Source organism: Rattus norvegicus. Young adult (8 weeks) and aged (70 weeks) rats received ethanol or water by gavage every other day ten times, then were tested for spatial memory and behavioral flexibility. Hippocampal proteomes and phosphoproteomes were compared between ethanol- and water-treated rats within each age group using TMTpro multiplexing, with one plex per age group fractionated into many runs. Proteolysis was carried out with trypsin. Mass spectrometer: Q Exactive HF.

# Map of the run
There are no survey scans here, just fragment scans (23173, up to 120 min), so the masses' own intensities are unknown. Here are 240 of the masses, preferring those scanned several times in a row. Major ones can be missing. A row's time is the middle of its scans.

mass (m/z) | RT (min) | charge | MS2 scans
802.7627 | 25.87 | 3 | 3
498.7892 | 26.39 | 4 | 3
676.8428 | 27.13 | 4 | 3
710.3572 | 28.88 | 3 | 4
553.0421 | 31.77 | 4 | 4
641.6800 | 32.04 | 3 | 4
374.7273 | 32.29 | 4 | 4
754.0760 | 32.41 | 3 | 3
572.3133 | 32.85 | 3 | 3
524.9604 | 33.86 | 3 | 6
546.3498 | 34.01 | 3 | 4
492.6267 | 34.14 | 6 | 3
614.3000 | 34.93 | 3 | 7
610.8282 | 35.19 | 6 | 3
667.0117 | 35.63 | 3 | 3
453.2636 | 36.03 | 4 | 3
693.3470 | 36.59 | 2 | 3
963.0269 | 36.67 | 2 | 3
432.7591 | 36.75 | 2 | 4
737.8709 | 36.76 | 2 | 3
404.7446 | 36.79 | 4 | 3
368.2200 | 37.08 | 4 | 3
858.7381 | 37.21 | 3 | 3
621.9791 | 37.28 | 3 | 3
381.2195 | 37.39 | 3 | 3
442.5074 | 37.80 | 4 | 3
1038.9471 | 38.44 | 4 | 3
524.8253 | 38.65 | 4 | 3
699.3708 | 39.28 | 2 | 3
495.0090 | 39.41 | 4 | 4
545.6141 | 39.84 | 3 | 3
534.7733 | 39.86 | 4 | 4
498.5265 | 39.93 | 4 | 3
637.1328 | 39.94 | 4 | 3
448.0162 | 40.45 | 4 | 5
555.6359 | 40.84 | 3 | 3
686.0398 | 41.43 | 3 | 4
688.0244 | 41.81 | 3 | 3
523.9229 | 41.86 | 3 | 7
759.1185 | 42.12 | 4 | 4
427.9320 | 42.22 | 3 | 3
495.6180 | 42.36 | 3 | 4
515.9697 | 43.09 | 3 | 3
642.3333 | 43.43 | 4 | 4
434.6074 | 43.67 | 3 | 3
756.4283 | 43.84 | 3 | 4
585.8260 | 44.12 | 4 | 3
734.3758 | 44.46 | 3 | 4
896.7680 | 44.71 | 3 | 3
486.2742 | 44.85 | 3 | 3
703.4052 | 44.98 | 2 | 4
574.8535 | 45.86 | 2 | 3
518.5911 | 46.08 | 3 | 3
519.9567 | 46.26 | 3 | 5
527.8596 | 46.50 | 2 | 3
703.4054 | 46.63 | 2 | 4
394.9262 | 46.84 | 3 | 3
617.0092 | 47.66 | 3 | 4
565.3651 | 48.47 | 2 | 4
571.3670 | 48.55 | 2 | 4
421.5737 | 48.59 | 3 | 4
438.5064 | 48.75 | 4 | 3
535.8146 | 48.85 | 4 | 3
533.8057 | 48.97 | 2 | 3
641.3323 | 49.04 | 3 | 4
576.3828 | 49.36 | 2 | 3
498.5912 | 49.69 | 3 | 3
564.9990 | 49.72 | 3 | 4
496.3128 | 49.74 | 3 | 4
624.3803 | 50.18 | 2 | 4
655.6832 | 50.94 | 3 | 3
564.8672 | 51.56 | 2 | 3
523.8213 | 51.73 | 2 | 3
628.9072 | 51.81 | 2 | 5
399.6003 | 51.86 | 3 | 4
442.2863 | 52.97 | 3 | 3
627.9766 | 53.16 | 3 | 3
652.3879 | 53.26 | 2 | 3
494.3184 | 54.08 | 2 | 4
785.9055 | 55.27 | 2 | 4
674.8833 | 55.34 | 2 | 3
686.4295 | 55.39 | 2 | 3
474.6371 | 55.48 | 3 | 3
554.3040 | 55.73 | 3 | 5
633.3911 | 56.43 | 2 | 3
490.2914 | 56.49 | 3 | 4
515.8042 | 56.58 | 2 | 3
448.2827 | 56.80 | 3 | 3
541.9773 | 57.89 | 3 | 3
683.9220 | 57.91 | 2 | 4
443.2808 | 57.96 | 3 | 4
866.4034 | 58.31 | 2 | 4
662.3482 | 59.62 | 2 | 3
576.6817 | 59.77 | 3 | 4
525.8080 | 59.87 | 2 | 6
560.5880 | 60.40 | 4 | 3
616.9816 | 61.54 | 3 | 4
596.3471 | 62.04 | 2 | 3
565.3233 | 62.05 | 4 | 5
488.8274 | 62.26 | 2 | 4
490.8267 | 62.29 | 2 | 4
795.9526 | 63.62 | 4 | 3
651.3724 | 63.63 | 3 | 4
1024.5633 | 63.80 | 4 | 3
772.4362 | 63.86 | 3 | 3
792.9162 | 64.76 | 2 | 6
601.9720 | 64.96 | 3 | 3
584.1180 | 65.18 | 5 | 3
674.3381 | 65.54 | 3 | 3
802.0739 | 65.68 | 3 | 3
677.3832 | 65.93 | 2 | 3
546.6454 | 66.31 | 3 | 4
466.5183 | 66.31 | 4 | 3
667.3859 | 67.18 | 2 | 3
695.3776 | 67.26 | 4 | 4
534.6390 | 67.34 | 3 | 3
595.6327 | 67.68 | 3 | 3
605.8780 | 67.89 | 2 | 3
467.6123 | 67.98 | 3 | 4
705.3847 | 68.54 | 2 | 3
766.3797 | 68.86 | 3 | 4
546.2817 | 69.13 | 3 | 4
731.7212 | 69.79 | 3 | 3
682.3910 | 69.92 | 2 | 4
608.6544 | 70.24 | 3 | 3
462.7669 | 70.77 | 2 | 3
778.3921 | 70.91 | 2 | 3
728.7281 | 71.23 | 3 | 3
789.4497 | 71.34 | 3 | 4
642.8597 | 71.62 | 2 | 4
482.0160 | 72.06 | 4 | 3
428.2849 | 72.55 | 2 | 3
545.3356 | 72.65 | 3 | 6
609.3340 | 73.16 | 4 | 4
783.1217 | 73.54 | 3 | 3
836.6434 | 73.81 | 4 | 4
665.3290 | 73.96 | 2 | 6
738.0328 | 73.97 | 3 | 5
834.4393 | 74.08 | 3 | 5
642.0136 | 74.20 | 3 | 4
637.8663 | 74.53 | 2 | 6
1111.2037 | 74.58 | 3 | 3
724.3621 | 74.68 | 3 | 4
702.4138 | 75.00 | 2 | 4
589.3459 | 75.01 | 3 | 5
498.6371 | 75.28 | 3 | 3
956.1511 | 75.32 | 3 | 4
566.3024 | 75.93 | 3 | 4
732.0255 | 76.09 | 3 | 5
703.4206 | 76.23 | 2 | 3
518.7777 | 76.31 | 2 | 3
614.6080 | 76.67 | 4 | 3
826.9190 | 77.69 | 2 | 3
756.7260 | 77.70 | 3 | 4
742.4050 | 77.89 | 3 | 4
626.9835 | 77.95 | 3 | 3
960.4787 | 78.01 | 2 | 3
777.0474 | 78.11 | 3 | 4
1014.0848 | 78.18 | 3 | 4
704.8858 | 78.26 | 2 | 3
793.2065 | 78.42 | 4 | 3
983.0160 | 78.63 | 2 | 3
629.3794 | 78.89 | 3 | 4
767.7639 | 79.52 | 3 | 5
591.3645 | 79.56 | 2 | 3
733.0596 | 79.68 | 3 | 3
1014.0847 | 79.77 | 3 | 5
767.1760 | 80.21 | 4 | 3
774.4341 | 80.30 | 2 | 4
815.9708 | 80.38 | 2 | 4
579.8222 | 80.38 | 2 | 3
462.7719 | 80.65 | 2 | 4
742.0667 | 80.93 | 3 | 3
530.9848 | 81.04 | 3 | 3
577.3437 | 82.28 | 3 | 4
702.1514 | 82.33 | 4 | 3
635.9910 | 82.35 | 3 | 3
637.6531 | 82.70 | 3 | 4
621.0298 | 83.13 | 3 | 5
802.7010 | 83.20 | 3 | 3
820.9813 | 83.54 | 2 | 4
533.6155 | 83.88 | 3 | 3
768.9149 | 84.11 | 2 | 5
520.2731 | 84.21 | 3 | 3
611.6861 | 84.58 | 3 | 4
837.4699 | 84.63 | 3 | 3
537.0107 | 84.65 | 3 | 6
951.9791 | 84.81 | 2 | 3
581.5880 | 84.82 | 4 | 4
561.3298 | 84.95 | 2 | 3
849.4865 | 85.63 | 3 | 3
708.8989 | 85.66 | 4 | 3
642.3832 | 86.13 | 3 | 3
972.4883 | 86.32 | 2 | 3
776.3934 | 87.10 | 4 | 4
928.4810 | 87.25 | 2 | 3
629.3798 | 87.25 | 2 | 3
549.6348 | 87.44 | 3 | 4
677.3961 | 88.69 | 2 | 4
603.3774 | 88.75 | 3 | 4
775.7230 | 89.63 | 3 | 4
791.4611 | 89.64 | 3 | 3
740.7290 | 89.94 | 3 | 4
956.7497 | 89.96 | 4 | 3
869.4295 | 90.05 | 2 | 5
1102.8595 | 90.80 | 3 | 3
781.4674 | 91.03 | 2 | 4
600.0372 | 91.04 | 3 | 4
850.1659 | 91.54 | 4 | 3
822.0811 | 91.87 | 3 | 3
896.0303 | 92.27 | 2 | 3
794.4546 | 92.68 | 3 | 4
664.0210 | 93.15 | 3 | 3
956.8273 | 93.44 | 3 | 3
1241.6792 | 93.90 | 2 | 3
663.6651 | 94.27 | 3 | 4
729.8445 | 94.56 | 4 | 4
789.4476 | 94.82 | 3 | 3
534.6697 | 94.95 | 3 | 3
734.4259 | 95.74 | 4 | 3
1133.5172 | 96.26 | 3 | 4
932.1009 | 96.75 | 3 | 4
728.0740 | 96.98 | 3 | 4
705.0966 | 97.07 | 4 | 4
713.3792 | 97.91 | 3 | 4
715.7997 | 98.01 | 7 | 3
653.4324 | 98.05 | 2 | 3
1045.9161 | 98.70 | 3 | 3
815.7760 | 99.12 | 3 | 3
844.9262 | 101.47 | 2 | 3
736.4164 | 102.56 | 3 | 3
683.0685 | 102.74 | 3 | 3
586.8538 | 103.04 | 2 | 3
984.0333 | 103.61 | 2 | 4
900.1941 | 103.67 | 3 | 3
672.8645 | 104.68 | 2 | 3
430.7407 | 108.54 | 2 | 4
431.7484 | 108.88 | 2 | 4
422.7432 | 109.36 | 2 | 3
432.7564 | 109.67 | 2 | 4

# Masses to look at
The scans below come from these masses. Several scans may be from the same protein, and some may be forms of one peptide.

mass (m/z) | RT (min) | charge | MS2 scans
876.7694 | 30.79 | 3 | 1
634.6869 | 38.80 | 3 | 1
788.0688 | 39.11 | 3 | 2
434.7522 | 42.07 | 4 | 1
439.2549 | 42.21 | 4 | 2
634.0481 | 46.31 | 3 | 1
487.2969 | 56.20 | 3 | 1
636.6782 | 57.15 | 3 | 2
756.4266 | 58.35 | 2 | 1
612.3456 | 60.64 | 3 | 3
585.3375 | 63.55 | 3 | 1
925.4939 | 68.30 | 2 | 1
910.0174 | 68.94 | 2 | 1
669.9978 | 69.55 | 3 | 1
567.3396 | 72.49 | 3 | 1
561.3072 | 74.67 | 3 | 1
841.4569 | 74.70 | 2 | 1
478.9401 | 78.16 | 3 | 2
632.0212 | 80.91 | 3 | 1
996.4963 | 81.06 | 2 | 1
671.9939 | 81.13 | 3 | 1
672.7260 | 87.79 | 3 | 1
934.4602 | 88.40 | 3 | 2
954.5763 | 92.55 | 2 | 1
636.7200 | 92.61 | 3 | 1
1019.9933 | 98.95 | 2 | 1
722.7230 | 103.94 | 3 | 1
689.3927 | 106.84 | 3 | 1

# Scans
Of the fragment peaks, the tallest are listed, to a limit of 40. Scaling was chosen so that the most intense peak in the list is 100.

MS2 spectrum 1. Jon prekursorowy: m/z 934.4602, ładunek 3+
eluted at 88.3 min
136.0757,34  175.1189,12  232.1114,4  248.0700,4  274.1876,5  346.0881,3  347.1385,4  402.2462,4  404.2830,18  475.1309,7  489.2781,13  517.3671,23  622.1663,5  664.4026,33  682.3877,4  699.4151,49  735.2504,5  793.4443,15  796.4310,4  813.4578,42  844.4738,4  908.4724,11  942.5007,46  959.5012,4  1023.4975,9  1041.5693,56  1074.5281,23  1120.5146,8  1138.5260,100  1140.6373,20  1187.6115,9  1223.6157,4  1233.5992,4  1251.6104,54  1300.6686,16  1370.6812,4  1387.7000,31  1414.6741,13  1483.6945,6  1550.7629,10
Assignments: y1 +R 175.12 | y2 +V 274.19 | y3 +Q 402.25 | y4 +S 489.28 | y6 +PI 699.42 | y7 +N 813.46 | y8 +E 942.50 | y9 +V 1041.57 | y10 +V 1140.64 | y11 +C[Carbamidomethyl] 1300.67 | y12 +S 1387.70 | y13 +Y 1550.76 | b1 +[TMTpro]-V 404.28 | b2 +L 517.37 | b3 +M[Oxidation] 664.40 | b4 +E 793.44 | b5 +D 908.47 | b6 +D 1023.50 | b7 +D 1138.53 | b8 +L 1251.61 | b9 +Y 1414.67 | y6-17 682.39 | y7-17 796.43 | y12-17 1370.68 | b5-64 844.47 | b6-64 959.50 | b7-64 1074.53 | b7-18 1120.51 | b8-64 1187.61 | b8-18 1233.60 | b10-18 1483.69 | a8 1223.62 | int SC[Carbamidomethyl] 248.07 | int DDD 346.09 | int SC[Carbamidomethyl]V 347.14 | int EDDD 475.13 | imm Y 136.08
Best candidate: [TMTpro]-VLM[Oxidation]EDDDLYSC[Carbamidomethyl]VVENPISQVR - near certain, 99%

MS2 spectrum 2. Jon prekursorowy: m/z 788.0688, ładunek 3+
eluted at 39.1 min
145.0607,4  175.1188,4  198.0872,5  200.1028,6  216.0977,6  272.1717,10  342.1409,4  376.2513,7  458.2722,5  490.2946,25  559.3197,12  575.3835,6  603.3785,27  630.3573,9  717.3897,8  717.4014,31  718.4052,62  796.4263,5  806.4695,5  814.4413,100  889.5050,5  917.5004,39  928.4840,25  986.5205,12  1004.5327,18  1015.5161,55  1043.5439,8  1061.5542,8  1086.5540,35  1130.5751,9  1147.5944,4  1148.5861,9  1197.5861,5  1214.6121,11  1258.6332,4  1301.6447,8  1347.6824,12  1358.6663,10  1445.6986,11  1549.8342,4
Assignments: y1 +R 175.12 | y2 +P 272.17 | y4 +VS 458.27 | y5 +T 559.32 | y6 +A 630.36 | y7 +S 717.39 | y8 +P 814.44 | y9 +N 928.48 | y10 +S 1015.52 | y11 +A 1086.55 | y12 +Q 1214.61 | y13 +S 1301.64 | y14 +G 1358.67 | y15 +S 1445.70 | b1 +[TMTpro]-A 376.25 | b2 +N 490.29 | b3 +I 603.38 | b4 +D 718.41 | b6 +AQ 917.50 | b7 +S 1004.53 | b8 +G 1061.55 | b9 +S 1148.59 | b11 +QA 1347.68 | y8-18 796.43 | y12-17 1197.59 | b7-18 986.52 | b8-18 1043.54 | b9-18 1130.58 | b10-18 1258.63 | a3 575.38 | a6 889.51 | int SG 145.06 | int QS-18 198.09 | int AQ 200.10 | int QS 216.10
Best candidate: [TMTpro]-ANIDAQSGSQASNPSATVSPR - near certain, 99%

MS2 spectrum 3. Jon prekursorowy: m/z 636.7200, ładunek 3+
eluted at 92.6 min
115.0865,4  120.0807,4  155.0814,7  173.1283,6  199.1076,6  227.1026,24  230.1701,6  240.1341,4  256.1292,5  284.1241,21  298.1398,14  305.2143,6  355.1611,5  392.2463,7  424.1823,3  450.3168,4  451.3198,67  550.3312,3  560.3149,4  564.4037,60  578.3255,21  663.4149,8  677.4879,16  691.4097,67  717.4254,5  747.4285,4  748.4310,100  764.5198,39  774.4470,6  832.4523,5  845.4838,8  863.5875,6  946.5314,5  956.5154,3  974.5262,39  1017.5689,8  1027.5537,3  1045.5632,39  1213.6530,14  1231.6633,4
Assignments: y1 +K[TMTpro] 451.32 | y2 +L 564.40 | y3 +L 677.49 | y4 +S 764.52 | y5 +V 863.59 | b1 +[TMTpro]-S 392.25 | b2 +W 578.33 | b3 +L 691.41 | b4 +G 748.43 | b5 +P 845.48 | b6 +E 974.53 | b7 +A 1045.56 | b9 +VS 1231.66 | b2-18 560.31 | b6-18 956.52 | b7-18 1027.55 | b9-18 1213.65 | a2 550.33 | a3 663.41 | a6 946.53 | a7 1017.57 | int GP 155.08 | int PE-28 199.11 | int PE 227.10 | int GPE 284.12 | int PEA 298.14 | int GPEA 355.16 | whole tag 305.21
Best candidate: [TMTpro]-SWLGPEAVSLLK[TMTpro] - near certain, 99%

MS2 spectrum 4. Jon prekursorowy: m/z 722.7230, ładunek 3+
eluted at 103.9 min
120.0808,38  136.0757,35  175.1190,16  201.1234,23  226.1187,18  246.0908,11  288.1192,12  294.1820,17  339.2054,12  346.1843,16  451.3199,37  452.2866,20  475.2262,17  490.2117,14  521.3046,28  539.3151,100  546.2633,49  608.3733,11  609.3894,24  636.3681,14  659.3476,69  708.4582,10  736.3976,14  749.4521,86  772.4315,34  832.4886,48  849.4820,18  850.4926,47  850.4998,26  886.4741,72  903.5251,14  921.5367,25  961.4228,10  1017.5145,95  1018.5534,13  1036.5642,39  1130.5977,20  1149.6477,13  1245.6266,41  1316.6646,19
Assignments: y1 +R 175.12 | y3 +NG 346.18 | y4 +E 475.23 | y5 +A 546.26 | y6 +L 659.35 | y7 +L 772.43 | y8 +N 886.47 | y9 +M 1017.51 | y10 +L 1130.60 | y11 +N[Deamidated] 1245.63 | y12 +A 1316.66 | b1 +[TMTpro]-F 452.29 | b2 +S 539.32 | b3 +P 636.37 | b4 +L 749.45 | b5 +T 850.50 | b6 +A 921.54 | b7 +N[Deamidated] 1036.56 | b8 +L 1149.65 | b2-18 521.30 | b5-18 832.49 | b6-18 903.53 | b7-18 1018.55 | a3 608.37 | int MN 246.09 | int TAN[Deamidated] 288.12 | imm F 120.08
Best candidate: [TMTpro]-FSPLTAN[Deamidated]LMNLLAENGR - near certain, 99%

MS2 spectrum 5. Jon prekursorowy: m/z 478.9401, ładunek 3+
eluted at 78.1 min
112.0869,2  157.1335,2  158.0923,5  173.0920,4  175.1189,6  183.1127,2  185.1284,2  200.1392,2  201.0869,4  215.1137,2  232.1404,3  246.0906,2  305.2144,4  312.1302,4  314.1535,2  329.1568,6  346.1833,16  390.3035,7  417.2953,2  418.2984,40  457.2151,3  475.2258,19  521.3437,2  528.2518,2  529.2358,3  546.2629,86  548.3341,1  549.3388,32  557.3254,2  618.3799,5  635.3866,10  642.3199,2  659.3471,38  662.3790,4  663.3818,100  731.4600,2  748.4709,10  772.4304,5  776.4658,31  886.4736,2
Against scan 4, the neutral mass is about 731.35 Da lighter. Shared peaks include that scan's y1, y3, y4, y5, y6, y7 and y8. Moved by the same mass: scan 4's b8 to 418.30 (b1 here).
Assignments: y1 +R 175.12 | y2 +G 232.14 | y3 +N 346.18 | y4 +E 475.23 | y5 +A 546.26 | y6 +L 659.35 | y7 +L 772.43 | y8 +N 886.47 | b1 +[TMTpro]-L 418.30 | b2 +M 549.34 | b3 +N 663.38 | b4 +L 776.47 | y1-17 158.09 | y2-17 215.11 | y3-17 329.16 | y4-18 457.22 | y5-18 528.25 | y5-17 529.24 | y6-17 642.32 | a1 390.30 | a2 521.34 | a3 635.39 | a4 748.47 | int LA-28 157.13 | int AE-28 173.09 | int LA 185.13 | int AE 201.09 | int MN 246.09 | imm R-17 112.09 | whole tag 305.21
Best candidate: [TMTpro]-LMNLLAENGR - near certain, 99%

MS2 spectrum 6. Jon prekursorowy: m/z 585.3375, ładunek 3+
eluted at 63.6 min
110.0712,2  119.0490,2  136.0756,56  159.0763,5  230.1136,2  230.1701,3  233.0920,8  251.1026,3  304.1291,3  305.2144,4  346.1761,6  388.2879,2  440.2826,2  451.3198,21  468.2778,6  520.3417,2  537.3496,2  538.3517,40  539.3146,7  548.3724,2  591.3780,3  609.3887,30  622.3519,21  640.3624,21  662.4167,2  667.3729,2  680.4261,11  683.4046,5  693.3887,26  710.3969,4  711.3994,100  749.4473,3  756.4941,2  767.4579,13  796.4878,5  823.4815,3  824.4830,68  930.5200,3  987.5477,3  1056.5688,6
Assignments: y1 +K[TMTpro] 451.32 | y2 +S 538.35 | y3 +A 609.39 | y4 +A 680.43 | y5 +S 767.46 | y6 +Y 930.52 | b1 +[TMTpro]-Y 468.28 | b2 +A 539.31 | b3 +T 640.36 | b4 +A 711.40 | b5 +L 824.48 | b6 +Y 987.55 | y2-18 520.34 | y3-18 591.38 | y4-18 662.42 | y5-18 749.45 | b3-18 622.35 | b4-18 693.39 | b7-18 1056.57 | a1 440.28 | a4 683.40 | a5 796.49 | int SA 159.08 | int SAA 230.11 | int YS-18 233.09 | int YS 251.10 | imm Y 136.08 | whole tag 305.21
Best candidate: [TMTpro]-YATALYSAASK[TMTpro] - near certain, 99%

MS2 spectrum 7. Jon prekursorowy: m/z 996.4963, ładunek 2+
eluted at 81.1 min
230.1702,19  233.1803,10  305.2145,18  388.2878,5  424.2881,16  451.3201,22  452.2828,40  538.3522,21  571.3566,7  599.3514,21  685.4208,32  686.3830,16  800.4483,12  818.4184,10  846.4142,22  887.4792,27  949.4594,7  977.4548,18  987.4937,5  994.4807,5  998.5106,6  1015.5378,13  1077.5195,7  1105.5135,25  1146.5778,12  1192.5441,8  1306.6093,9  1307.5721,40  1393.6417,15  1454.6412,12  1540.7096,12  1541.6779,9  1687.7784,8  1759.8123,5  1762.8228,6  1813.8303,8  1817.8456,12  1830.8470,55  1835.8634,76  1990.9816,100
Assignments: y1 +K[TMTpro] 451.32 | y2 +S 538.35 | y3 +F 685.42 | y4 +D 800.45 | y5 +S 887.48 | y6 +Q 1015.54 | y7 +M 1146.58 | y8 +C[Carbamidomethyl] 1306.61 | y9 +S 1393.64 | y10 +F 1540.71 | b1 +[TMTpro]-F 452.28 | b2 +F 599.35 | b3 +S 686.38 | b4 +C[Carbamidomethyl] 846.41 | b5 +M 977.45 | b6 +Q 1105.51 | b7 +S 1192.54 | b8 +D 1307.57 | b9 +F 1454.64 | b10 +S 1541.68 | y6-17 998.51 | a1 424.29 | a2 571.36 | a4 818.42 | a5 949.46 | a6 1077.52 | prec-18^2 987.49 | whole tag 305.21
Best candidate: [TMTpro]-FFSC[Carbamidomethyl]MQSDFSK[TMTpro] - near certain, 99%

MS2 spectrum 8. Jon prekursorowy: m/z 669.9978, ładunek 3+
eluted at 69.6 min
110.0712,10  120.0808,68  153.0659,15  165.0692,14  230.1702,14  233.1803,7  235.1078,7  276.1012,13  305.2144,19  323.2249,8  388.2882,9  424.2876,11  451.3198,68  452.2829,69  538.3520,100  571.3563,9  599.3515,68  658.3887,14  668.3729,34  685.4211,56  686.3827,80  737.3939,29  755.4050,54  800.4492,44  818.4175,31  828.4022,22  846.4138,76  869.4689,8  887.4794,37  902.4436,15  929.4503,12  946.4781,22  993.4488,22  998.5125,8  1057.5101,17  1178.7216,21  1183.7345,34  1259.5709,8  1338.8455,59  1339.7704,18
Relative to scan 7, the neutral mass is about 15.99 Da heavier. The peaks in common include scan 7's b2, b3, b4, y1, y2, y3, y4 and y5. Moved by the same mass: that scan's b5 to 993.45.
Assignments: y1 +K[TMTpro] 451.32 | y2 +S 538.35 | y3 +F 685.42 | y4 +D 800.45 | y5 +S 887.48 | b1 +[TMTpro]-F 452.28 | b2 +F 599.35 | b3 +S 686.38 | b4 +C[Carbamidomethyl] 846.41 | b5 +M[Oxidation] 993.45 | y5-18 869.47 | y6-17 998.51 | b3-18 668.37 | b4-18 828.40 | b5-64 929.45 | b6-64 1057.51 | b8-64 1259.57 | a1 424.29 | a2 571.36 | a3 658.39 | a4 818.42 | int FS 235.11 | int M[Oxidation]Q 276.10 | imm F 120.08 | whole tag 305.21
Best candidate: [TMTpro]-FFSC[Carbamidomethyl]M[Oxidation]QSDFSK[TMTpro] - near certain, 99%

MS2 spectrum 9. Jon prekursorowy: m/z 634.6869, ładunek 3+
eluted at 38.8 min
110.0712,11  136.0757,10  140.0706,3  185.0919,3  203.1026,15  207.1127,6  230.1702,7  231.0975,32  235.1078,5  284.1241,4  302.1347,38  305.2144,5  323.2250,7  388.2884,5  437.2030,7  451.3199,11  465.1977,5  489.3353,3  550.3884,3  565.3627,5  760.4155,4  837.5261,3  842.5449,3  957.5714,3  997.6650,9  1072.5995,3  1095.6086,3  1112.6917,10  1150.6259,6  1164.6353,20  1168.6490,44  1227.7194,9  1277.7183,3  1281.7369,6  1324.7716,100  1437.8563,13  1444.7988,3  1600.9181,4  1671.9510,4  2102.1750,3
Assignments: y1 +K[TMTpro] 451.32 | y2 +N 565.36 | y3 +K[TMTpro] 997.67 | y4 +D 1112.69 | y5 +D 1227.72 | y6 +P 1324.77 | y7 +L 1437.86 | y8 +Y 1600.92 | y9 +A 1671.95 | b2 +TE 231.10 | b3 +A 302.13 | b4 +Y 465.20 | b3-18 284.12 | a2 203.10 | a4 437.20 | int AY-28 207.11 | int AY 235.11 | int PDDK[TMTpro] 760.42 | imm Y 136.08 | whole tag 305.21
Best candidate: TEAYLPDDK[TMTpro]NK[TMTpro] - near certain, 99%

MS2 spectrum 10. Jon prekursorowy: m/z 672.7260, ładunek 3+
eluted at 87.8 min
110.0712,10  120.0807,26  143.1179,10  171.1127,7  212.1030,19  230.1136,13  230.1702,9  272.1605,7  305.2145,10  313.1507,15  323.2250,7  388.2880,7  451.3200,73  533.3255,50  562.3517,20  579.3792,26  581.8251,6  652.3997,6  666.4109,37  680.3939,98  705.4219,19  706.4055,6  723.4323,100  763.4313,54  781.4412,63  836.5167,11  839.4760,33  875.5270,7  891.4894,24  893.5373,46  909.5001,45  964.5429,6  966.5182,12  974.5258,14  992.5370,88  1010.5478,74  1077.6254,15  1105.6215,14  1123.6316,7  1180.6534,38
Assignments: y1 +K[TMTpro] 451.32 | y2 +Q 579.38 | y3 +S 666.41 | y4 +G 723.43 | y5 +L 836.52 | y6 +G 893.54 | b2 +[TMTpro]-N[Deamidated]L 533.33 | b3 +F 680.39 | b4 +T 781.44 | b5 +Q 909.50 | b6 +T 1010.55 | b7 +L 1123.63 | b8 +G 1180.65 | y2-17 562.35 | y4-18 705.42 | y4-17 706.41 | y6-18 875.53 | b4-18 763.43 | b5-18 891.49 | b6-18 992.54 | b7-18 1105.62 | a3 652.40 | int LG-28 143.12 | int LG 171.11 | int TQ-18 212.10 | int TQ 230.11 | int TLG 272.16 | imm F 120.08 | whole tag 305.21
Best candidate: [TMTpro]-N[Deamidated]LFTQTLGLGSQK[TMTpro] - near certain, 98%

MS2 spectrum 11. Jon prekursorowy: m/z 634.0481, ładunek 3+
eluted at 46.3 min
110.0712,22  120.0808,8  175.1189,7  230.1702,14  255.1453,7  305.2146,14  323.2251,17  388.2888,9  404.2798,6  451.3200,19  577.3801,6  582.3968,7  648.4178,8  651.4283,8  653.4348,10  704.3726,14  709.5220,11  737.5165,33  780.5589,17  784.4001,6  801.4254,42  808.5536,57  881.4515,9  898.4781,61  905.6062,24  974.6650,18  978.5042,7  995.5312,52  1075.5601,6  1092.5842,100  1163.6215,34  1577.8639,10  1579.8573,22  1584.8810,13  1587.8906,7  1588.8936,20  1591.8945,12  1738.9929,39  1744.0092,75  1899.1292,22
Assignments: y1 +R 175.12 | y6 704.37 | y7 +P 801.43 | y8 +P 898.48 | y9 +P 995.53 | y10 +P 1092.58 | y11 +A 1163.62 | b1 +[TMTpro]-K[TMTpro] 737.52 | b2 +A 808.55 | b3 +P 905.61 | y2-17 255.15 | y7-17 784.40 | y8-17 881.45 | y9-17 978.50 | y10-17 1075.56 | a1 709.52 | a2 780.56 | imm F 120.08 | whole tag 305.21
Best candidate: [TMTpro]-K[TMTpro]APPPPPTSFPR - near certain, 99%

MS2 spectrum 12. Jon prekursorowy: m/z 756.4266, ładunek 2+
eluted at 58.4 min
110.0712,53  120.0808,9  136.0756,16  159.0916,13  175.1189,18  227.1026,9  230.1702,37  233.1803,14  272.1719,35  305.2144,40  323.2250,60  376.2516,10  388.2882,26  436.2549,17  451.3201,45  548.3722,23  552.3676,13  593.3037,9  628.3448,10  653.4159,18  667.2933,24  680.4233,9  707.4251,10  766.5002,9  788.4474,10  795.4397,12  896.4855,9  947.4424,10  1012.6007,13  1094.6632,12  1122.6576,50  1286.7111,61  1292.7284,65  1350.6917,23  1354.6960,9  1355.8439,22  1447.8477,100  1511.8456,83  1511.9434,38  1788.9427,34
Assignments: y1 +K[TMTpro] 451.32 | y2 +T 552.37 | y3 +T 653.42 | y4 +L 766.50 | b1 +[TMTpro]-M 436.25 | y6-64 1012.60 | b4-64 795.44 | b5-64 896.49 | prec 1511.85 | imm Y 136.08 | whole tag 305.21
Best candidate: [TMTpro]-MM[Oxidation]YLTTK[TMTpro] - very likely, 90%

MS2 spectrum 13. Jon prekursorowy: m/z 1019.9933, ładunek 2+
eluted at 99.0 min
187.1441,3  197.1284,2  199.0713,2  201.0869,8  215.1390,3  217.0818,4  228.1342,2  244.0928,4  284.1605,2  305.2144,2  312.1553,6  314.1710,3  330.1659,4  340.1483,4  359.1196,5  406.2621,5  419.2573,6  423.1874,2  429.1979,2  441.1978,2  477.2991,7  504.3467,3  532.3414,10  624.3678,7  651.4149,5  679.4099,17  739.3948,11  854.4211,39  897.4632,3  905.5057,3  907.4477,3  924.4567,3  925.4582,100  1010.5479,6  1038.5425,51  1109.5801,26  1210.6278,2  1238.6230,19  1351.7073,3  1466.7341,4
Assignments: no ion series assigned
Best candidate: unassigned

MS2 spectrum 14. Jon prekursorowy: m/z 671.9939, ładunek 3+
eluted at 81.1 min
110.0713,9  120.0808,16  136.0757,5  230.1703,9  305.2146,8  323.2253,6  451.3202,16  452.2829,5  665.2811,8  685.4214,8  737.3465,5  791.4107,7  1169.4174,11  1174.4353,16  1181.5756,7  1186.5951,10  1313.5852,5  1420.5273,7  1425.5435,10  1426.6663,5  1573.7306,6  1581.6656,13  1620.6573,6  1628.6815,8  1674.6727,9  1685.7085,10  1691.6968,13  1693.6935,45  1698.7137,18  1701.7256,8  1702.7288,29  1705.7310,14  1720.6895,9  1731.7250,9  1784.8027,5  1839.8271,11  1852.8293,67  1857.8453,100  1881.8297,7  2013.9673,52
Assignments: y1 +K[TMTpro] 451.32 | y3 +FS 685.42 | b1 +[TMTpro]-F 452.28 | prec 2013.97 | imm F 120.08 | whole tag 305.21
Best candidate: [TMTpro]-FFSC[Carbamidomethyl]MQSDFSK[TMTpro] + a sodium ion in place of a proton (+21.982 Da) (site open) - toss-up, 40%; another sequence or form - toss-up, 60%

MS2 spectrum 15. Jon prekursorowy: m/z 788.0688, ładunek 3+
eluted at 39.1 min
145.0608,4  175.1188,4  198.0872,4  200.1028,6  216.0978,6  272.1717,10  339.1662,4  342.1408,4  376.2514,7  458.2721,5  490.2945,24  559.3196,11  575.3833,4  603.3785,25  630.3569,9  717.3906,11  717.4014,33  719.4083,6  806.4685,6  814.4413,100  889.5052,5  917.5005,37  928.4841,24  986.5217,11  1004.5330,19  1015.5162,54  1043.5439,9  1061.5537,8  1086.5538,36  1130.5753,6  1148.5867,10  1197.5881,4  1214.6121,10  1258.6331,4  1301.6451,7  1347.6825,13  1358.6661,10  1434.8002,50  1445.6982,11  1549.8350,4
Same precursor as scan 2 and at about the same time. The peaks in common include that scan's y8, y9, y10, y11, y12, y13, y14 and y15.
Assignments: y1 +R 175.12 | y2 +P 272.17 | y4 +VS 458.27 | y5 +T 559.32 | y6 +A 630.36 | y7 +S 717.39 | y8 +P 814.44 | y9 +N 928.48 | y10 +S 1015.52 | y11 +A 1086.55 | y12 +Q 1214.61 | y13 +S 1301.65 | y14 +G 1358.67 | y15 +S 1445.70 | b1 +[TMTpro]-A 376.25 | b2 +N 490.29 | b3 +I 603.38 | b6 +DAQ 917.50 | b7 +S 1004.53 | b8 +G 1061.55 | b9 +S 1148.59 | b11 +QA 1347.68 | y12-17 1197.59 | b7-18 986.52 | b8-18 1043.54 | b9-18 1130.58 | b10-18 1258.63 | a3 575.38 | a6 889.51 | int SG 145.06 | int QS-18 198.09 | int AQ 200.10 | int QS 216.10
Best candidate: [TMTpro]-ANIDAQSGSQASNPSATVSPR - near certain, 99%

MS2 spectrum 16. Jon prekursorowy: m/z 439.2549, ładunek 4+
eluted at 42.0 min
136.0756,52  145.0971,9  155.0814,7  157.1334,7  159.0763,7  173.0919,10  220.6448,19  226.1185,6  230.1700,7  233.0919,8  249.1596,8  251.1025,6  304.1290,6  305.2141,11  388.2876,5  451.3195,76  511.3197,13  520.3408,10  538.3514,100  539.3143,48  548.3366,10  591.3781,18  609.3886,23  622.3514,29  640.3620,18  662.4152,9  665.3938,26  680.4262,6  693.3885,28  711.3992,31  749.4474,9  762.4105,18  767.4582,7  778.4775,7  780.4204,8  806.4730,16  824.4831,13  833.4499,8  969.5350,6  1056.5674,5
Same neutral mass as scan 6, in a different charge state, but 22 min earlier. Recurring here: scan 6's b3, b4, b5, y1, y2, y3, y4 and y5.
Assignments: y1 +K[TMTpro] 451.32 | y2 +S 538.35 | y3 +A 609.39 | y4 +A 680.43 | y5 +S 767.46 | b2 +[TMTpro]-YA 539.31 | b3 +T 640.36 | b4 +A 711.40 | b5 +L 824.48 | y2-18 520.34 | y3-18 591.38 | y4-18 662.42 | y5-18 749.45 | b3-18 622.35 | b4-18 693.39 | b5-18 806.47 | b6-18 969.54 | b7-18 1056.57 | a2 511.32 | int AT-28 145.10 | int AT-18 155.08 | int SA 159.08 | int AT 173.09 | int YS-18 233.09 | int YS 251.10 | imm Y 136.08 | whole tag 305.21
Best candidate: [TMTpro]-YATALYSAASK[TMTpro] - near certain, 99%

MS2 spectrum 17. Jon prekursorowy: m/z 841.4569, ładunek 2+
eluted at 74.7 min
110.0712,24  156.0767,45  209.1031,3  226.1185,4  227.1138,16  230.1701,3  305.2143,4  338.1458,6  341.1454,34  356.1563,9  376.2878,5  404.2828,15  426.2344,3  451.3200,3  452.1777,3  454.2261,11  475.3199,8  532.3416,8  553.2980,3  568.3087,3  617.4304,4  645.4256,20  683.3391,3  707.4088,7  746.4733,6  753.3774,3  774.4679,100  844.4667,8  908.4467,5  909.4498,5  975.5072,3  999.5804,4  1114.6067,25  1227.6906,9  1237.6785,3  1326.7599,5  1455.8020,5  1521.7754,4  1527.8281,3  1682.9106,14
Assignments: y1 +H 156.08 | y2 +A 227.11 | y3 +E 356.16 | y5 +LV 568.31 | y6 +D 683.34 | y8 +PQ 908.45 | b1 +[TMTpro]-V 404.28 | b2 +A 475.32 | b3 +G 532.34 | b4 +L 645.43 | b5 +E 774.47 | b7 +PQ 999.58 | b8 +D 1114.61 | b9 +L 1227.69 | b10 +V 1326.76 | b11 +E 1455.80 | y2-18 209.10 | y3-18 338.15 | a1 376.29 | a4 617.43 | a5 746.47 | int PQ 226.12 | int PQD 341.15 | int PQDL 454.23 | int PQDLV 553.30 | imm H 110.07 | whole tag 305.21 | y8 isotope 909.45
Best candidate: [TMTpro]-VAGLEPQDLVEAH - near certain, 99%

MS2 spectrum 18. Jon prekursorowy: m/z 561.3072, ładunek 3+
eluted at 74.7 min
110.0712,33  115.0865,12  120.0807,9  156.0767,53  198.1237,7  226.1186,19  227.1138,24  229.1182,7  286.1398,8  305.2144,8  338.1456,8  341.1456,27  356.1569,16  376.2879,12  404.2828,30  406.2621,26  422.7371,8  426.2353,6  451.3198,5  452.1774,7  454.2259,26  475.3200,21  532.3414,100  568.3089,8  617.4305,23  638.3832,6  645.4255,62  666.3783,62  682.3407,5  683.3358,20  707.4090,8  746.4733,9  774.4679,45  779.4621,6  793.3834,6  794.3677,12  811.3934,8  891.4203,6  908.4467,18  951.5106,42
The same neutral mass as scan 17, in a different charge state and at about the same time. The peaks in common include that scan's b4, b5, y1, y2, y3, y5, y6 and y8.
Assignments: y1 +H 156.08 | y2 +A 227.11 | y3 +E 356.16 | y5 +LV 568.31 | y6 +D 683.34 | y7 +Q 811.39 | y8 +P 908.45 | b1 +[TMTpro]-V 404.28 | b2 +A 475.32 | b3 +G 532.34 | b4 +L 645.43 | b5 +E 774.47 | y3-18 338.15 | y7-18 793.38 | y7-17 794.37 | y8-17 891.42 | a1 376.29 | a4 617.43 | a5 746.47 | int PQ-28 198.12 | int PQ 226.12 | int DL 229.12 | int PQD 341.15 | int PQDL 454.23 | int PQDLVE 682.34 | imm H 110.07 | whole tag 305.21
Best candidate: [TMTpro]-VAGLEPQDLVEAH - near certain, 99%

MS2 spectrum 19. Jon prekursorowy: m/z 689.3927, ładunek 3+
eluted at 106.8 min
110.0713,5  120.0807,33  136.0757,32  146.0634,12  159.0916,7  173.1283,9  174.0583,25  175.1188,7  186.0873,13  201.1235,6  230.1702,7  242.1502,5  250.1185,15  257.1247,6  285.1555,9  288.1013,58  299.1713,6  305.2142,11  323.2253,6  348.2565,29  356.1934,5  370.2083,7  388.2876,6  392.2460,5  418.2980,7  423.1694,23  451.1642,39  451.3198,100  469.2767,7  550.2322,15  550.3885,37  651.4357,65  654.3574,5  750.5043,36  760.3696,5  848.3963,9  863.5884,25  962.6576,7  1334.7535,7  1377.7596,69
Assignments: y1 +K[TMTpro] 451.32 | y2 +V 550.39 | y3 +T 651.44 | y4 +V 750.50 | y5 +L 863.59 | y6 +V 962.66 | b1 +[Acetyl]-M 174.06 | b2 +N 288.10 | b3 +Y 451.16 | b4 +V 550.23 | b7 +GQL 848.40 | a1 146.06 | a3 423.17 | int VT-28 173.13 | int GQ 186.09 | int VT 201.12 | int QL 242.15 | int AGQ 257.12 | int VGQ 285.16 | int GQL 299.17 | int AGQV 356.19 | int GQLA 370.21 | imm Y 136.08 | whole tag 305.21
Best candidate: [Acetyl]-MNYVGQLAGQVLVTVK[TMTpro] - near certain, 99%

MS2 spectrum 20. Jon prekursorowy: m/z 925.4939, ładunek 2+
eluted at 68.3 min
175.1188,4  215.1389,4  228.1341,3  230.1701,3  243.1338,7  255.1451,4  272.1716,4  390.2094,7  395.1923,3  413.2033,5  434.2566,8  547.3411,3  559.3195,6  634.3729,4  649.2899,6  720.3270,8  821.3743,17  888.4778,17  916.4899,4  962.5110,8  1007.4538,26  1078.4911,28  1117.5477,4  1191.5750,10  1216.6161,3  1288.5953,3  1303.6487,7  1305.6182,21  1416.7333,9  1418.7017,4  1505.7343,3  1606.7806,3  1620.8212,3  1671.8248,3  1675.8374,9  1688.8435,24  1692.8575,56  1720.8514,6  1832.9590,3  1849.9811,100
Assignments: y1 +R 175.12 | y2 +P 272.17 | y5 +SSI 559.32 | y8 +LSE 888.48 | y10 +ND 1117.55 | y11 +V 1216.62 | y12 +S 1303.65 | y13 +L 1416.73 | b1 +[TMTpro]-E 434.26 | b2 +L 547.34 | b3 +S 634.37 | b6 +VND 962.51 | y2-17 255.15 | prec-18^2 916.49 | prec 1849.98
Best candidate: [TMTpro]-ELSVNDLSESSIPR - near certain, 99%

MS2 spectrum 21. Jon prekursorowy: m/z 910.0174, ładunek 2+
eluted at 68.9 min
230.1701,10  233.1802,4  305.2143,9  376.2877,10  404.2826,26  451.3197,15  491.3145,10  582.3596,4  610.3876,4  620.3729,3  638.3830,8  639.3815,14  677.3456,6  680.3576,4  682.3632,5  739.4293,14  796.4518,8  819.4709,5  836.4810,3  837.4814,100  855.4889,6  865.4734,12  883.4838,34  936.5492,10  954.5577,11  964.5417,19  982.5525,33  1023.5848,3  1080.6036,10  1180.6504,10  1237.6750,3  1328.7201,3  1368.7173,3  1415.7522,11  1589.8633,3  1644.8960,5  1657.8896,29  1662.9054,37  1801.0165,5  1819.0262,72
Assignments: y1 +K[TMTpro] 451.32 | y2 +M 582.36 | y3 +G 639.38 | y5 +PT 837.48 | y6 +V 936.55 | y7 +S 1023.58 | y8 +G 1080.60 | y10 +FT 1328.72 | y11 +S 1415.75 | b1 +[TMTpro]-V 404.28 | b2 +S 491.31 | b3 +F 638.38 | b4 +T 739.43 | b5 +G 796.45 | b6 +S 883.48 | b7 +V 982.55 | b9 +PT 1180.65 | b10 +G 1237.68 | b11 +M 1368.72 | y5-18 819.47 | b3-18 620.37 | b6-18 865.47 | b7-18 964.54 | a1 376.29 | a3 610.39 | a6 855.49 | a7 954.56 | prec 1819.03 | whole tag 305.21
Best candidate: [TMTpro]-VSFTGSVPTGMK[TMTpro] - near certain, 99%

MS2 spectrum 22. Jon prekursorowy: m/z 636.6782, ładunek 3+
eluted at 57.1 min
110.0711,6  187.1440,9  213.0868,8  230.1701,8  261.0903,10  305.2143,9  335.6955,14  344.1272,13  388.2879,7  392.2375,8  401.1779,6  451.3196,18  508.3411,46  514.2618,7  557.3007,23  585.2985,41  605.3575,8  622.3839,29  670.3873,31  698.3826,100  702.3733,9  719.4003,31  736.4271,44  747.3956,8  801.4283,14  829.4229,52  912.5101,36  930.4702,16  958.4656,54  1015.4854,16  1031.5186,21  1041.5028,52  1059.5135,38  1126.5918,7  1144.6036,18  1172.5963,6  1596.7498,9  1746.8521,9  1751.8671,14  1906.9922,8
Assignments: y1 +K[TMTpro] 451.32 | y2 +G 508.34 | y3 +N 622.38 | y4 +N 736.43 | b3 +RDE 401.18 | b4 +I 514.26 | b5 +A 585.30 | b6 +I 698.38 | b7 +M 829.42 | b8 +E 958.47 | b9 +T 1059.51 | b10 +I 1172.60 | y3-17 605.36 | y4-17 719.40 | b9-18 1041.50 | a5 557.30 | a6 670.39 | a7 801.43 | a8 930.47 | a9 1031.52 | a10 1144.60 | int ME 261.09 | whole tag 305.21
Best candidate: RDEIAIMETINNGK[TMTpro] - near certain, 99%

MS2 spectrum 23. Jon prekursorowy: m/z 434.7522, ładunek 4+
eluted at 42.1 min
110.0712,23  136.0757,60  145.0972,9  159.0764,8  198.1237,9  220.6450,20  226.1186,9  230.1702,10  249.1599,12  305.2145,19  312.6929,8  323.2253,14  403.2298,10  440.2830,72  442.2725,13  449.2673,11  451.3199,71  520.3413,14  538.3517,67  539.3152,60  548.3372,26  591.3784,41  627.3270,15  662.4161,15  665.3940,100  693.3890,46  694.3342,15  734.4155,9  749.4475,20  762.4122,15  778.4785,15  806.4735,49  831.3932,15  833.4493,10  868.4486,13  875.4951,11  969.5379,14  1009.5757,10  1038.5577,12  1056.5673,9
Against scan 16, the neutral mass is about 18.01 Da lighter. Shared peaks include scan 16's b2, y1 and y2. Moved by the same mass: that scan's b4 to 693.39, b5 to 806.47.
Assignments: y1 +K[TMTpro] 451.32 | y2 +S 538.35 | b2 +[TMTpro]-YA 539.32 | b4 +T[Dehydrated]A 693.39 | b5 +L 806.47 | b6 +Y 969.54 | b7 +S 1056.57 | y2-18 520.34 | y3-18 591.38 | y4-18 662.42 | y5-18 749.45 | b7-18 1038.56 | a1 440.28 | a4 665.39 | a5 778.48 | int SA 159.08 | int AT[Dehydrated]A 226.12 | imm Y 136.08 | whole tag 305.21
Best candidate: [TMTpro]-YAT[Dehydrated]ALYSAASK[TMTpro] - very likely, 85%; another sequence or form - long shot, 15%

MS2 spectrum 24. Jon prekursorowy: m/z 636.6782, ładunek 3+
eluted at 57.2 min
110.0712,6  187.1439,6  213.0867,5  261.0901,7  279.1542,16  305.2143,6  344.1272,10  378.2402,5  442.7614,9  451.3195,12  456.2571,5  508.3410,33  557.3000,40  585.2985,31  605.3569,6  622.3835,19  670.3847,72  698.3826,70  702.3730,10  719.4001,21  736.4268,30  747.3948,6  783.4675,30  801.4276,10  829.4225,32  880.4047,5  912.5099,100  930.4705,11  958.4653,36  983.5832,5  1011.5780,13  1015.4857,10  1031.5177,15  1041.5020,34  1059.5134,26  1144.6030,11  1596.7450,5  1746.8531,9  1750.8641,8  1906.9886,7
The same precursor as scan 22 and at about the same time. Recurring here: scan 22's b6, b7, b8, b9, y1, y2, y3 and y4.
Assignments: y1 +K[TMTpro] 451.32 | y2 +G 508.34 | y3 +N 622.38 | y4 +N 736.43 | b5 585.30 | b6 +I 698.38 | b7 +M 829.42 | b8 +E 958.47 | b9 +T 1059.51 | y3-17 605.36 | y4-17 719.40 | b9-18 1041.50 | a5 557.30 | a6 670.38 | a7 801.43 | a8 930.47 | a9 1031.52 | int ME 261.09 | whole tag 305.21
Best candidate: RDEIAIMETINNGK[TMTpro] - near certain, 99%

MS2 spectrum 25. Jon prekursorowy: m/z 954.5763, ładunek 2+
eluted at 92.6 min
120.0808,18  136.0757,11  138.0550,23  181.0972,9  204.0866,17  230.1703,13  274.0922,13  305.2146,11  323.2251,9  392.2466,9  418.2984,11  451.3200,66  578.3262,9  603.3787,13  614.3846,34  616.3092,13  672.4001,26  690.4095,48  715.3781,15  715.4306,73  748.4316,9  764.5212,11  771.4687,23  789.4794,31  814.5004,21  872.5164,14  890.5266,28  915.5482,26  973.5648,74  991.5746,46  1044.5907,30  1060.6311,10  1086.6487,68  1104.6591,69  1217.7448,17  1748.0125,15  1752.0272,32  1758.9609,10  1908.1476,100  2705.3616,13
Same neutral mass as scan 3, in a different charge state and at about the same time. Shared peaks include that scan's b1, b2, b4, y1 and y4.
Assignments: y1 +K[TMTpro] 451.32 | y4 +SLL 764.52 | y9 1217.74 | b1 +[TMTpro]-S 392.25 | b2 +W 578.33 | b4 +LG 748.43 | prec 1908.15 | whole tag 305.21
Best candidate: [TMTpro]-SWLGPEAVSLLK[TMTpro] - very likely, 90%

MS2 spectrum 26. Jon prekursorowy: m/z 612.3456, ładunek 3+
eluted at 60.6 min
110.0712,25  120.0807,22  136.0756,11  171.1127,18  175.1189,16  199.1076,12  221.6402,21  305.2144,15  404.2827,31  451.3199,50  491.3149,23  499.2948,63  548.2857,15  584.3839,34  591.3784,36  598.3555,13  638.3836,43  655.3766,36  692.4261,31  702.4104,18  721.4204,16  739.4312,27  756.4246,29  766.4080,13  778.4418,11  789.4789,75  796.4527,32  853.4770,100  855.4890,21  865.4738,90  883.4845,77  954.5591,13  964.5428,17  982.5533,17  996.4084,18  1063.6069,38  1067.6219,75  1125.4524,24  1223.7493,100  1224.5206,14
Relative to scan 21, this peptide measures about 15.99 Da heavier. The peaks in common include scan 21's b1, b2, b3, b4, b5, b6, b7 and y1. Shifted by that mass: that scan's y2 to 598.36, y3 to 655.38, y5 to 853.48.
Assignments: y1 +K[TMTpro] 451.32 | y2 +M[Oxidation] 598.36 | y3 +G 655.38 | y4 +T 756.42 | y5 +P 853.48 | b1 +[TMTpro]-V 404.28 | b2 +S 491.31 | b3 +F 638.38 | b4 +T 739.43 | b5 +G 796.45 | b6 +S 883.48 | b7 +V 982.55 | y3-64 591.38 | y4-64 692.43 | y5-64 789.48 | b4-18 721.42 | b5-18 778.44 | b6-18 865.47 | b7-18 964.54 | a6 855.49 | a7 954.56 | int PT-28 171.11 | int PT 199.11 | imm F 120.08 | whole tag 305.21
Best candidate: [TMTpro]-VSFTGSVPTGM[Oxidation]K[TMTpro] - near certain, 99%

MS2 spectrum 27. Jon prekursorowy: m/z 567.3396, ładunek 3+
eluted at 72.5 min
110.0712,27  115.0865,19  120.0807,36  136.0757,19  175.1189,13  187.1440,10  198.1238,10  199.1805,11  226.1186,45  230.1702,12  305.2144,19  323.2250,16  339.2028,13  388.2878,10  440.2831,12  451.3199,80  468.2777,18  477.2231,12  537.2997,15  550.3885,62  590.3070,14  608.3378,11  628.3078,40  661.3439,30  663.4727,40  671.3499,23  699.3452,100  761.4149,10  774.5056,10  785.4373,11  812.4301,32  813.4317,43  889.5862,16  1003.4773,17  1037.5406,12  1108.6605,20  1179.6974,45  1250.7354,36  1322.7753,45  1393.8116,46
Assignments: y1 +K[TMTpro] 451.32 | y2 +V 550.39 | y3 +I 663.47 | b1 +[TMTpro]-Y 468.28 | b2 +C[Carbamidomethyl] 628.31 | b3 +A 699.35 | b4 +L 812.43 | b6 +PQ 1037.54 | y4-17 774.51 | a1 440.28 | a3 671.35 | int PQ-28 198.12 | int PQ 226.12 | int LPQ 339.20 | imm Y 136.08 | whole tag 305.21
Best candidate: [TMTpro]-YC[Carbamidomethyl]ALPQIVK[TMTpro] - near certain, 99%

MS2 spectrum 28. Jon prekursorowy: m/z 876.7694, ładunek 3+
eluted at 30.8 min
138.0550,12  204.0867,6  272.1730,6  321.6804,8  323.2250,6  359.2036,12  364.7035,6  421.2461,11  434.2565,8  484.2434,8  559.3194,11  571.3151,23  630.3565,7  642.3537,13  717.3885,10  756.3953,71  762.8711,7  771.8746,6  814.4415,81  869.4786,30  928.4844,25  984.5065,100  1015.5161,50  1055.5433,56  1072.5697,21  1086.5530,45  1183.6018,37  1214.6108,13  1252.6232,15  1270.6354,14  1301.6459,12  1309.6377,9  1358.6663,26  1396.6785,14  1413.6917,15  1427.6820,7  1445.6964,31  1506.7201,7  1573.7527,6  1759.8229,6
Relative to scan 2, the neutral mass is about 266.10 Da heavier. Recurring here: scan 2's y8, y9, y10, y11, y12, y13, y14 and y15. Moved by the same mass: that scan's b1 to 642.35 (b3 here), b2 to 756.40 (b4 here), b3 to 869.48 (b5 here), b4 to 984.51 (b6 here), b6 to 1183.60 (b8 here).
Assignments: y2 +PR 272.17 | y3 +S 359.20 | y5 +TV 559.32 | y6 +A 630.36 | y7 +S 717.39 | y8 +P 814.44 | y9 +N 928.48 | y10 +S 1015.52 | y11 +A 1086.55 | y12 +Q 1214.61 | y13 +S 1301.65 | y14 +G 1358.67 | y15 +S 1445.70 | y16 +Q 1573.75 | y18 +DA 1759.82 | b1 +[TMTpro]-E 434.26 | b2 +H 571.32 | b3 +A 642.35 | b3^2 321.68 | b4 +N 756.40 | b5 +I 869.48 | b6 +D 984.51 | b7 +A 1055.54 | b8 +Q 1183.60 | b9 +S 1270.64 | b12^2 +GSQ 771.87 | y15-18 1427.68 | b6-17^2 484.24 | b9-18 1252.62 | b10-18 1309.64 | b11-18 1396.68 | b12-18^2 762.87
Best candidate: [TMTpro]-EHANIDAQSGSQASNPSATVSPR - near certain, 99%

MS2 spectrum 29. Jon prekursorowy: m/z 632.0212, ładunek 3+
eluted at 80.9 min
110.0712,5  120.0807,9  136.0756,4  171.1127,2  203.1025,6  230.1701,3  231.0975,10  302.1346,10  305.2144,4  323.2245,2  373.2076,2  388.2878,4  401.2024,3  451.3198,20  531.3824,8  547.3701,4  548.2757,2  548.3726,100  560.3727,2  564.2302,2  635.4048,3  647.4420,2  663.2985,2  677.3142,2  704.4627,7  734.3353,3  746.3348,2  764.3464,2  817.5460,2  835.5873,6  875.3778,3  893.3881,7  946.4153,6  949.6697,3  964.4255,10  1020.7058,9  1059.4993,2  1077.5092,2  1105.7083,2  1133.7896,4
Assignments: y1 +K[TMTpro] 451.32 | y2 +P 548.37 | y3 +V 647.44 | y4 +G 704.46 | y5 +I 817.55 | b2 +TE 231.10 | b3 +A 302.13 | b4 +V 401.20 | b5 +F 548.28 | b7 +SE 764.35 | b8 +E 893.39 | b9 +A 964.43 | b10 +L 1077.51 | b7-18 746.33 | b8-18 875.38 | b9-18 946.42 | b10-18 1059.50 | a2 203.10 | a4 373.21 | int AV 171.11 | imm F 120.08 | whole tag 305.21
Best candidate: TEAVFSEEALIGVPK[TMTpro] - near certain, 99%

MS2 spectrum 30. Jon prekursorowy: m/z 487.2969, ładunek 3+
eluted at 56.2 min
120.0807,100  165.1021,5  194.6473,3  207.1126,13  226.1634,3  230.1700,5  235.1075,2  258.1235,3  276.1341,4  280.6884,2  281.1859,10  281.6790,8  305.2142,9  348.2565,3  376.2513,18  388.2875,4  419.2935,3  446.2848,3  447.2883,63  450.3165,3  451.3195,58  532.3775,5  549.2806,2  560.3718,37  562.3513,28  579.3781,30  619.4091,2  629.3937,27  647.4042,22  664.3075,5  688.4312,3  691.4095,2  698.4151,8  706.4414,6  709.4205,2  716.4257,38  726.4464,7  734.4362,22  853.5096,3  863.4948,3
Assignments: y1 +K[TMTpro] 451.32 | y1^2 226.16 | y2 +Q 579.38 | y3 +F 726.45 | b1 +[TMTpro]-A 376.25 | b2 +A 447.29 | b3 +L 560.37 | b4 +S 647.40 | b5 +S 734.44 | y2-17 562.35 | y2-17^2 281.68 | y3-17 709.42 | b4-18 629.39 | b5-18 716.43 | b6-18 863.49 | a1 348.26 | a2 419.29 | a3 532.38 | a4 619.41 | a5 706.44 | int SF-28 207.11 | int SF 235.11 | int FQ 276.13 | imm F 120.08 | whole tag 305.21
Best candidate: [TMTpro]-AALSSFQK[TMTpro] - near certain, 99%

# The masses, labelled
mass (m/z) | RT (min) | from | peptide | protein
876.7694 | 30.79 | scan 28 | [TMTpro]-EHANIDAQSGSQASNPSATVSPR | Sirt2
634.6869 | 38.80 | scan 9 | TEAYLPDDK[TMTpro]NK[TMTpro] | Sec16a
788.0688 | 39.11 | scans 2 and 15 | [TMTpro]-ANIDAQSGSQASNPSATVSPR | Sirt2
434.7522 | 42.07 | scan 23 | [TMTpro]-YAT[Dehydrated]ALYSAASK[TMTpro] | Atp5po
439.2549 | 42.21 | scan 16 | [TMTpro]-YATALYSAASK[TMTpro] | Atp5po
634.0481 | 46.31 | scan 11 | [TMTpro]-K[TMTpro]APPPPPTSFPR | Sec16a
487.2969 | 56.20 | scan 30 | [TMTpro]-AALSSFQK[TMTpro] | Cops2
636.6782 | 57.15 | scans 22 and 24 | RDEIAIMETINNGK[TMTpro] | Aldh9a1
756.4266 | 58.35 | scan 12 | [TMTpro]-MM[Oxidation]YLTTK[TMTpro] | Mpp2
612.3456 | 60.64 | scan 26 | [TMTpro]-VSFTGSVPTGM[Oxidation]K[TMTpro] | Aldh9a1
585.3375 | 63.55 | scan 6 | [TMTpro]-YATALYSAASK[TMTpro] | Atp5po
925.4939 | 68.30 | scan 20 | [TMTpro]-ELSVNDLSESSIPR | Mospd2
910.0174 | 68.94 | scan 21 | [TMTpro]-VSFTGSVPTGMK[TMTpro] | Aldh9a1
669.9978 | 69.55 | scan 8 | [TMTpro]-FFSC[Carbamidomethyl]M[Oxidation]QSDFSK[TMTpro] | Sirt2
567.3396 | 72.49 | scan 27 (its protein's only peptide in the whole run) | [TMTpro]-YC[Carbamidomethyl]ALPQIVK[TMTpro] | Phyh (rests on one peptide)
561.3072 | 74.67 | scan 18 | [TMTpro]-VAGLEPQDLVEAH | Sirt2
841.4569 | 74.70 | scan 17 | [TMTpro]-VAGLEPQDLVEAH | Sirt2
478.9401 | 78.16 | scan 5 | [TMTpro]-LMNLLAENGR | Atp5po
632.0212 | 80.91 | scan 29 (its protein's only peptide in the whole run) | TEAVFSEEALIGVPK[TMTpro] | Mecr (rests on one peptide)
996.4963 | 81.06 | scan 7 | [TMTpro]-FFSC[Carbamidomethyl]MQSDFSK[TMTpro] | Sirt2
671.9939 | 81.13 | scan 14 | [TMTpro]-FFSC[Carbamidomethyl]MQSDFSK[TMTpro], carrying a sodium ion in place of a proton (+21.982 Da) at an undetermined site (only a guess) | Sirt2, if the peptide is right
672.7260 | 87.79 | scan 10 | [TMTpro]-N[Deamidated]LFTQTLGLGSQK[TMTpro] | Sirt2
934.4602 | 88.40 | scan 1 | [TMTpro]-VLM[Oxidation]EDDDLYSC[Carbamidomethyl]VVENPISQVR | Hepacam
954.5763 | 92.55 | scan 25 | [TMTpro]-SWLGPEAVSLLK[TMTpro] | Mospd2
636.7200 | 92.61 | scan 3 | [TMTpro]-SWLGPEAVSLLK[TMTpro] | Mospd2
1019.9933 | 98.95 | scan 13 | unlabelled | -
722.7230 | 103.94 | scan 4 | [TMTpro]-FSPLTAN[Deamidated]LMNLLAENGR | Atp5po
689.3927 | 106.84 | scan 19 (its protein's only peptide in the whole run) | [Acetyl]-MNYVGQLAGQVLVTVK[TMTpro] | Lpin2 (rests on one peptide)

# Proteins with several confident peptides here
- Scans 2, 7, 8, 10, 15, 17, 18 and 28: 5 peptides of NAD-dependent protein deacetylase sirtuin-2 (Sirt2, Q5RJQ4). These scans cover residues 6-18, 138-150, 206-216 and 310-332 of its 350 residues. Scan 14 may belong here too.
- Scans 3, 20 and 25: 2 peptides of Motile sperm domain-containing protein 2 (Mospd2, A0A0G2K8D1). These scans cover residues 74-87 and 200-211 of its 518 residues.
- Scans 4, 5, 6, 16 and 23: 3 peptides of ATP synthase peripheral stalk subunit OSCP, mitochondrial (Atp5po, Q06647). These scans cover residues 41-51 and 101-117 of its 213 residues.
- Scans 9 and 11: 2 peptides of Protein transport protein sec16 (Sec16a, A0A8I5ZTA3). These scans cover residues 2127-2137 and 2159-2170 of its 2366 residues.
- Scans 21, 22, 24 and 26: 2 peptides of 4-trimethylaminobutyraldehyde dehydrogenase (Aldh9a1, Q9JLJ3). These scans cover residues 88-101 and 228-239 of its 494 residues.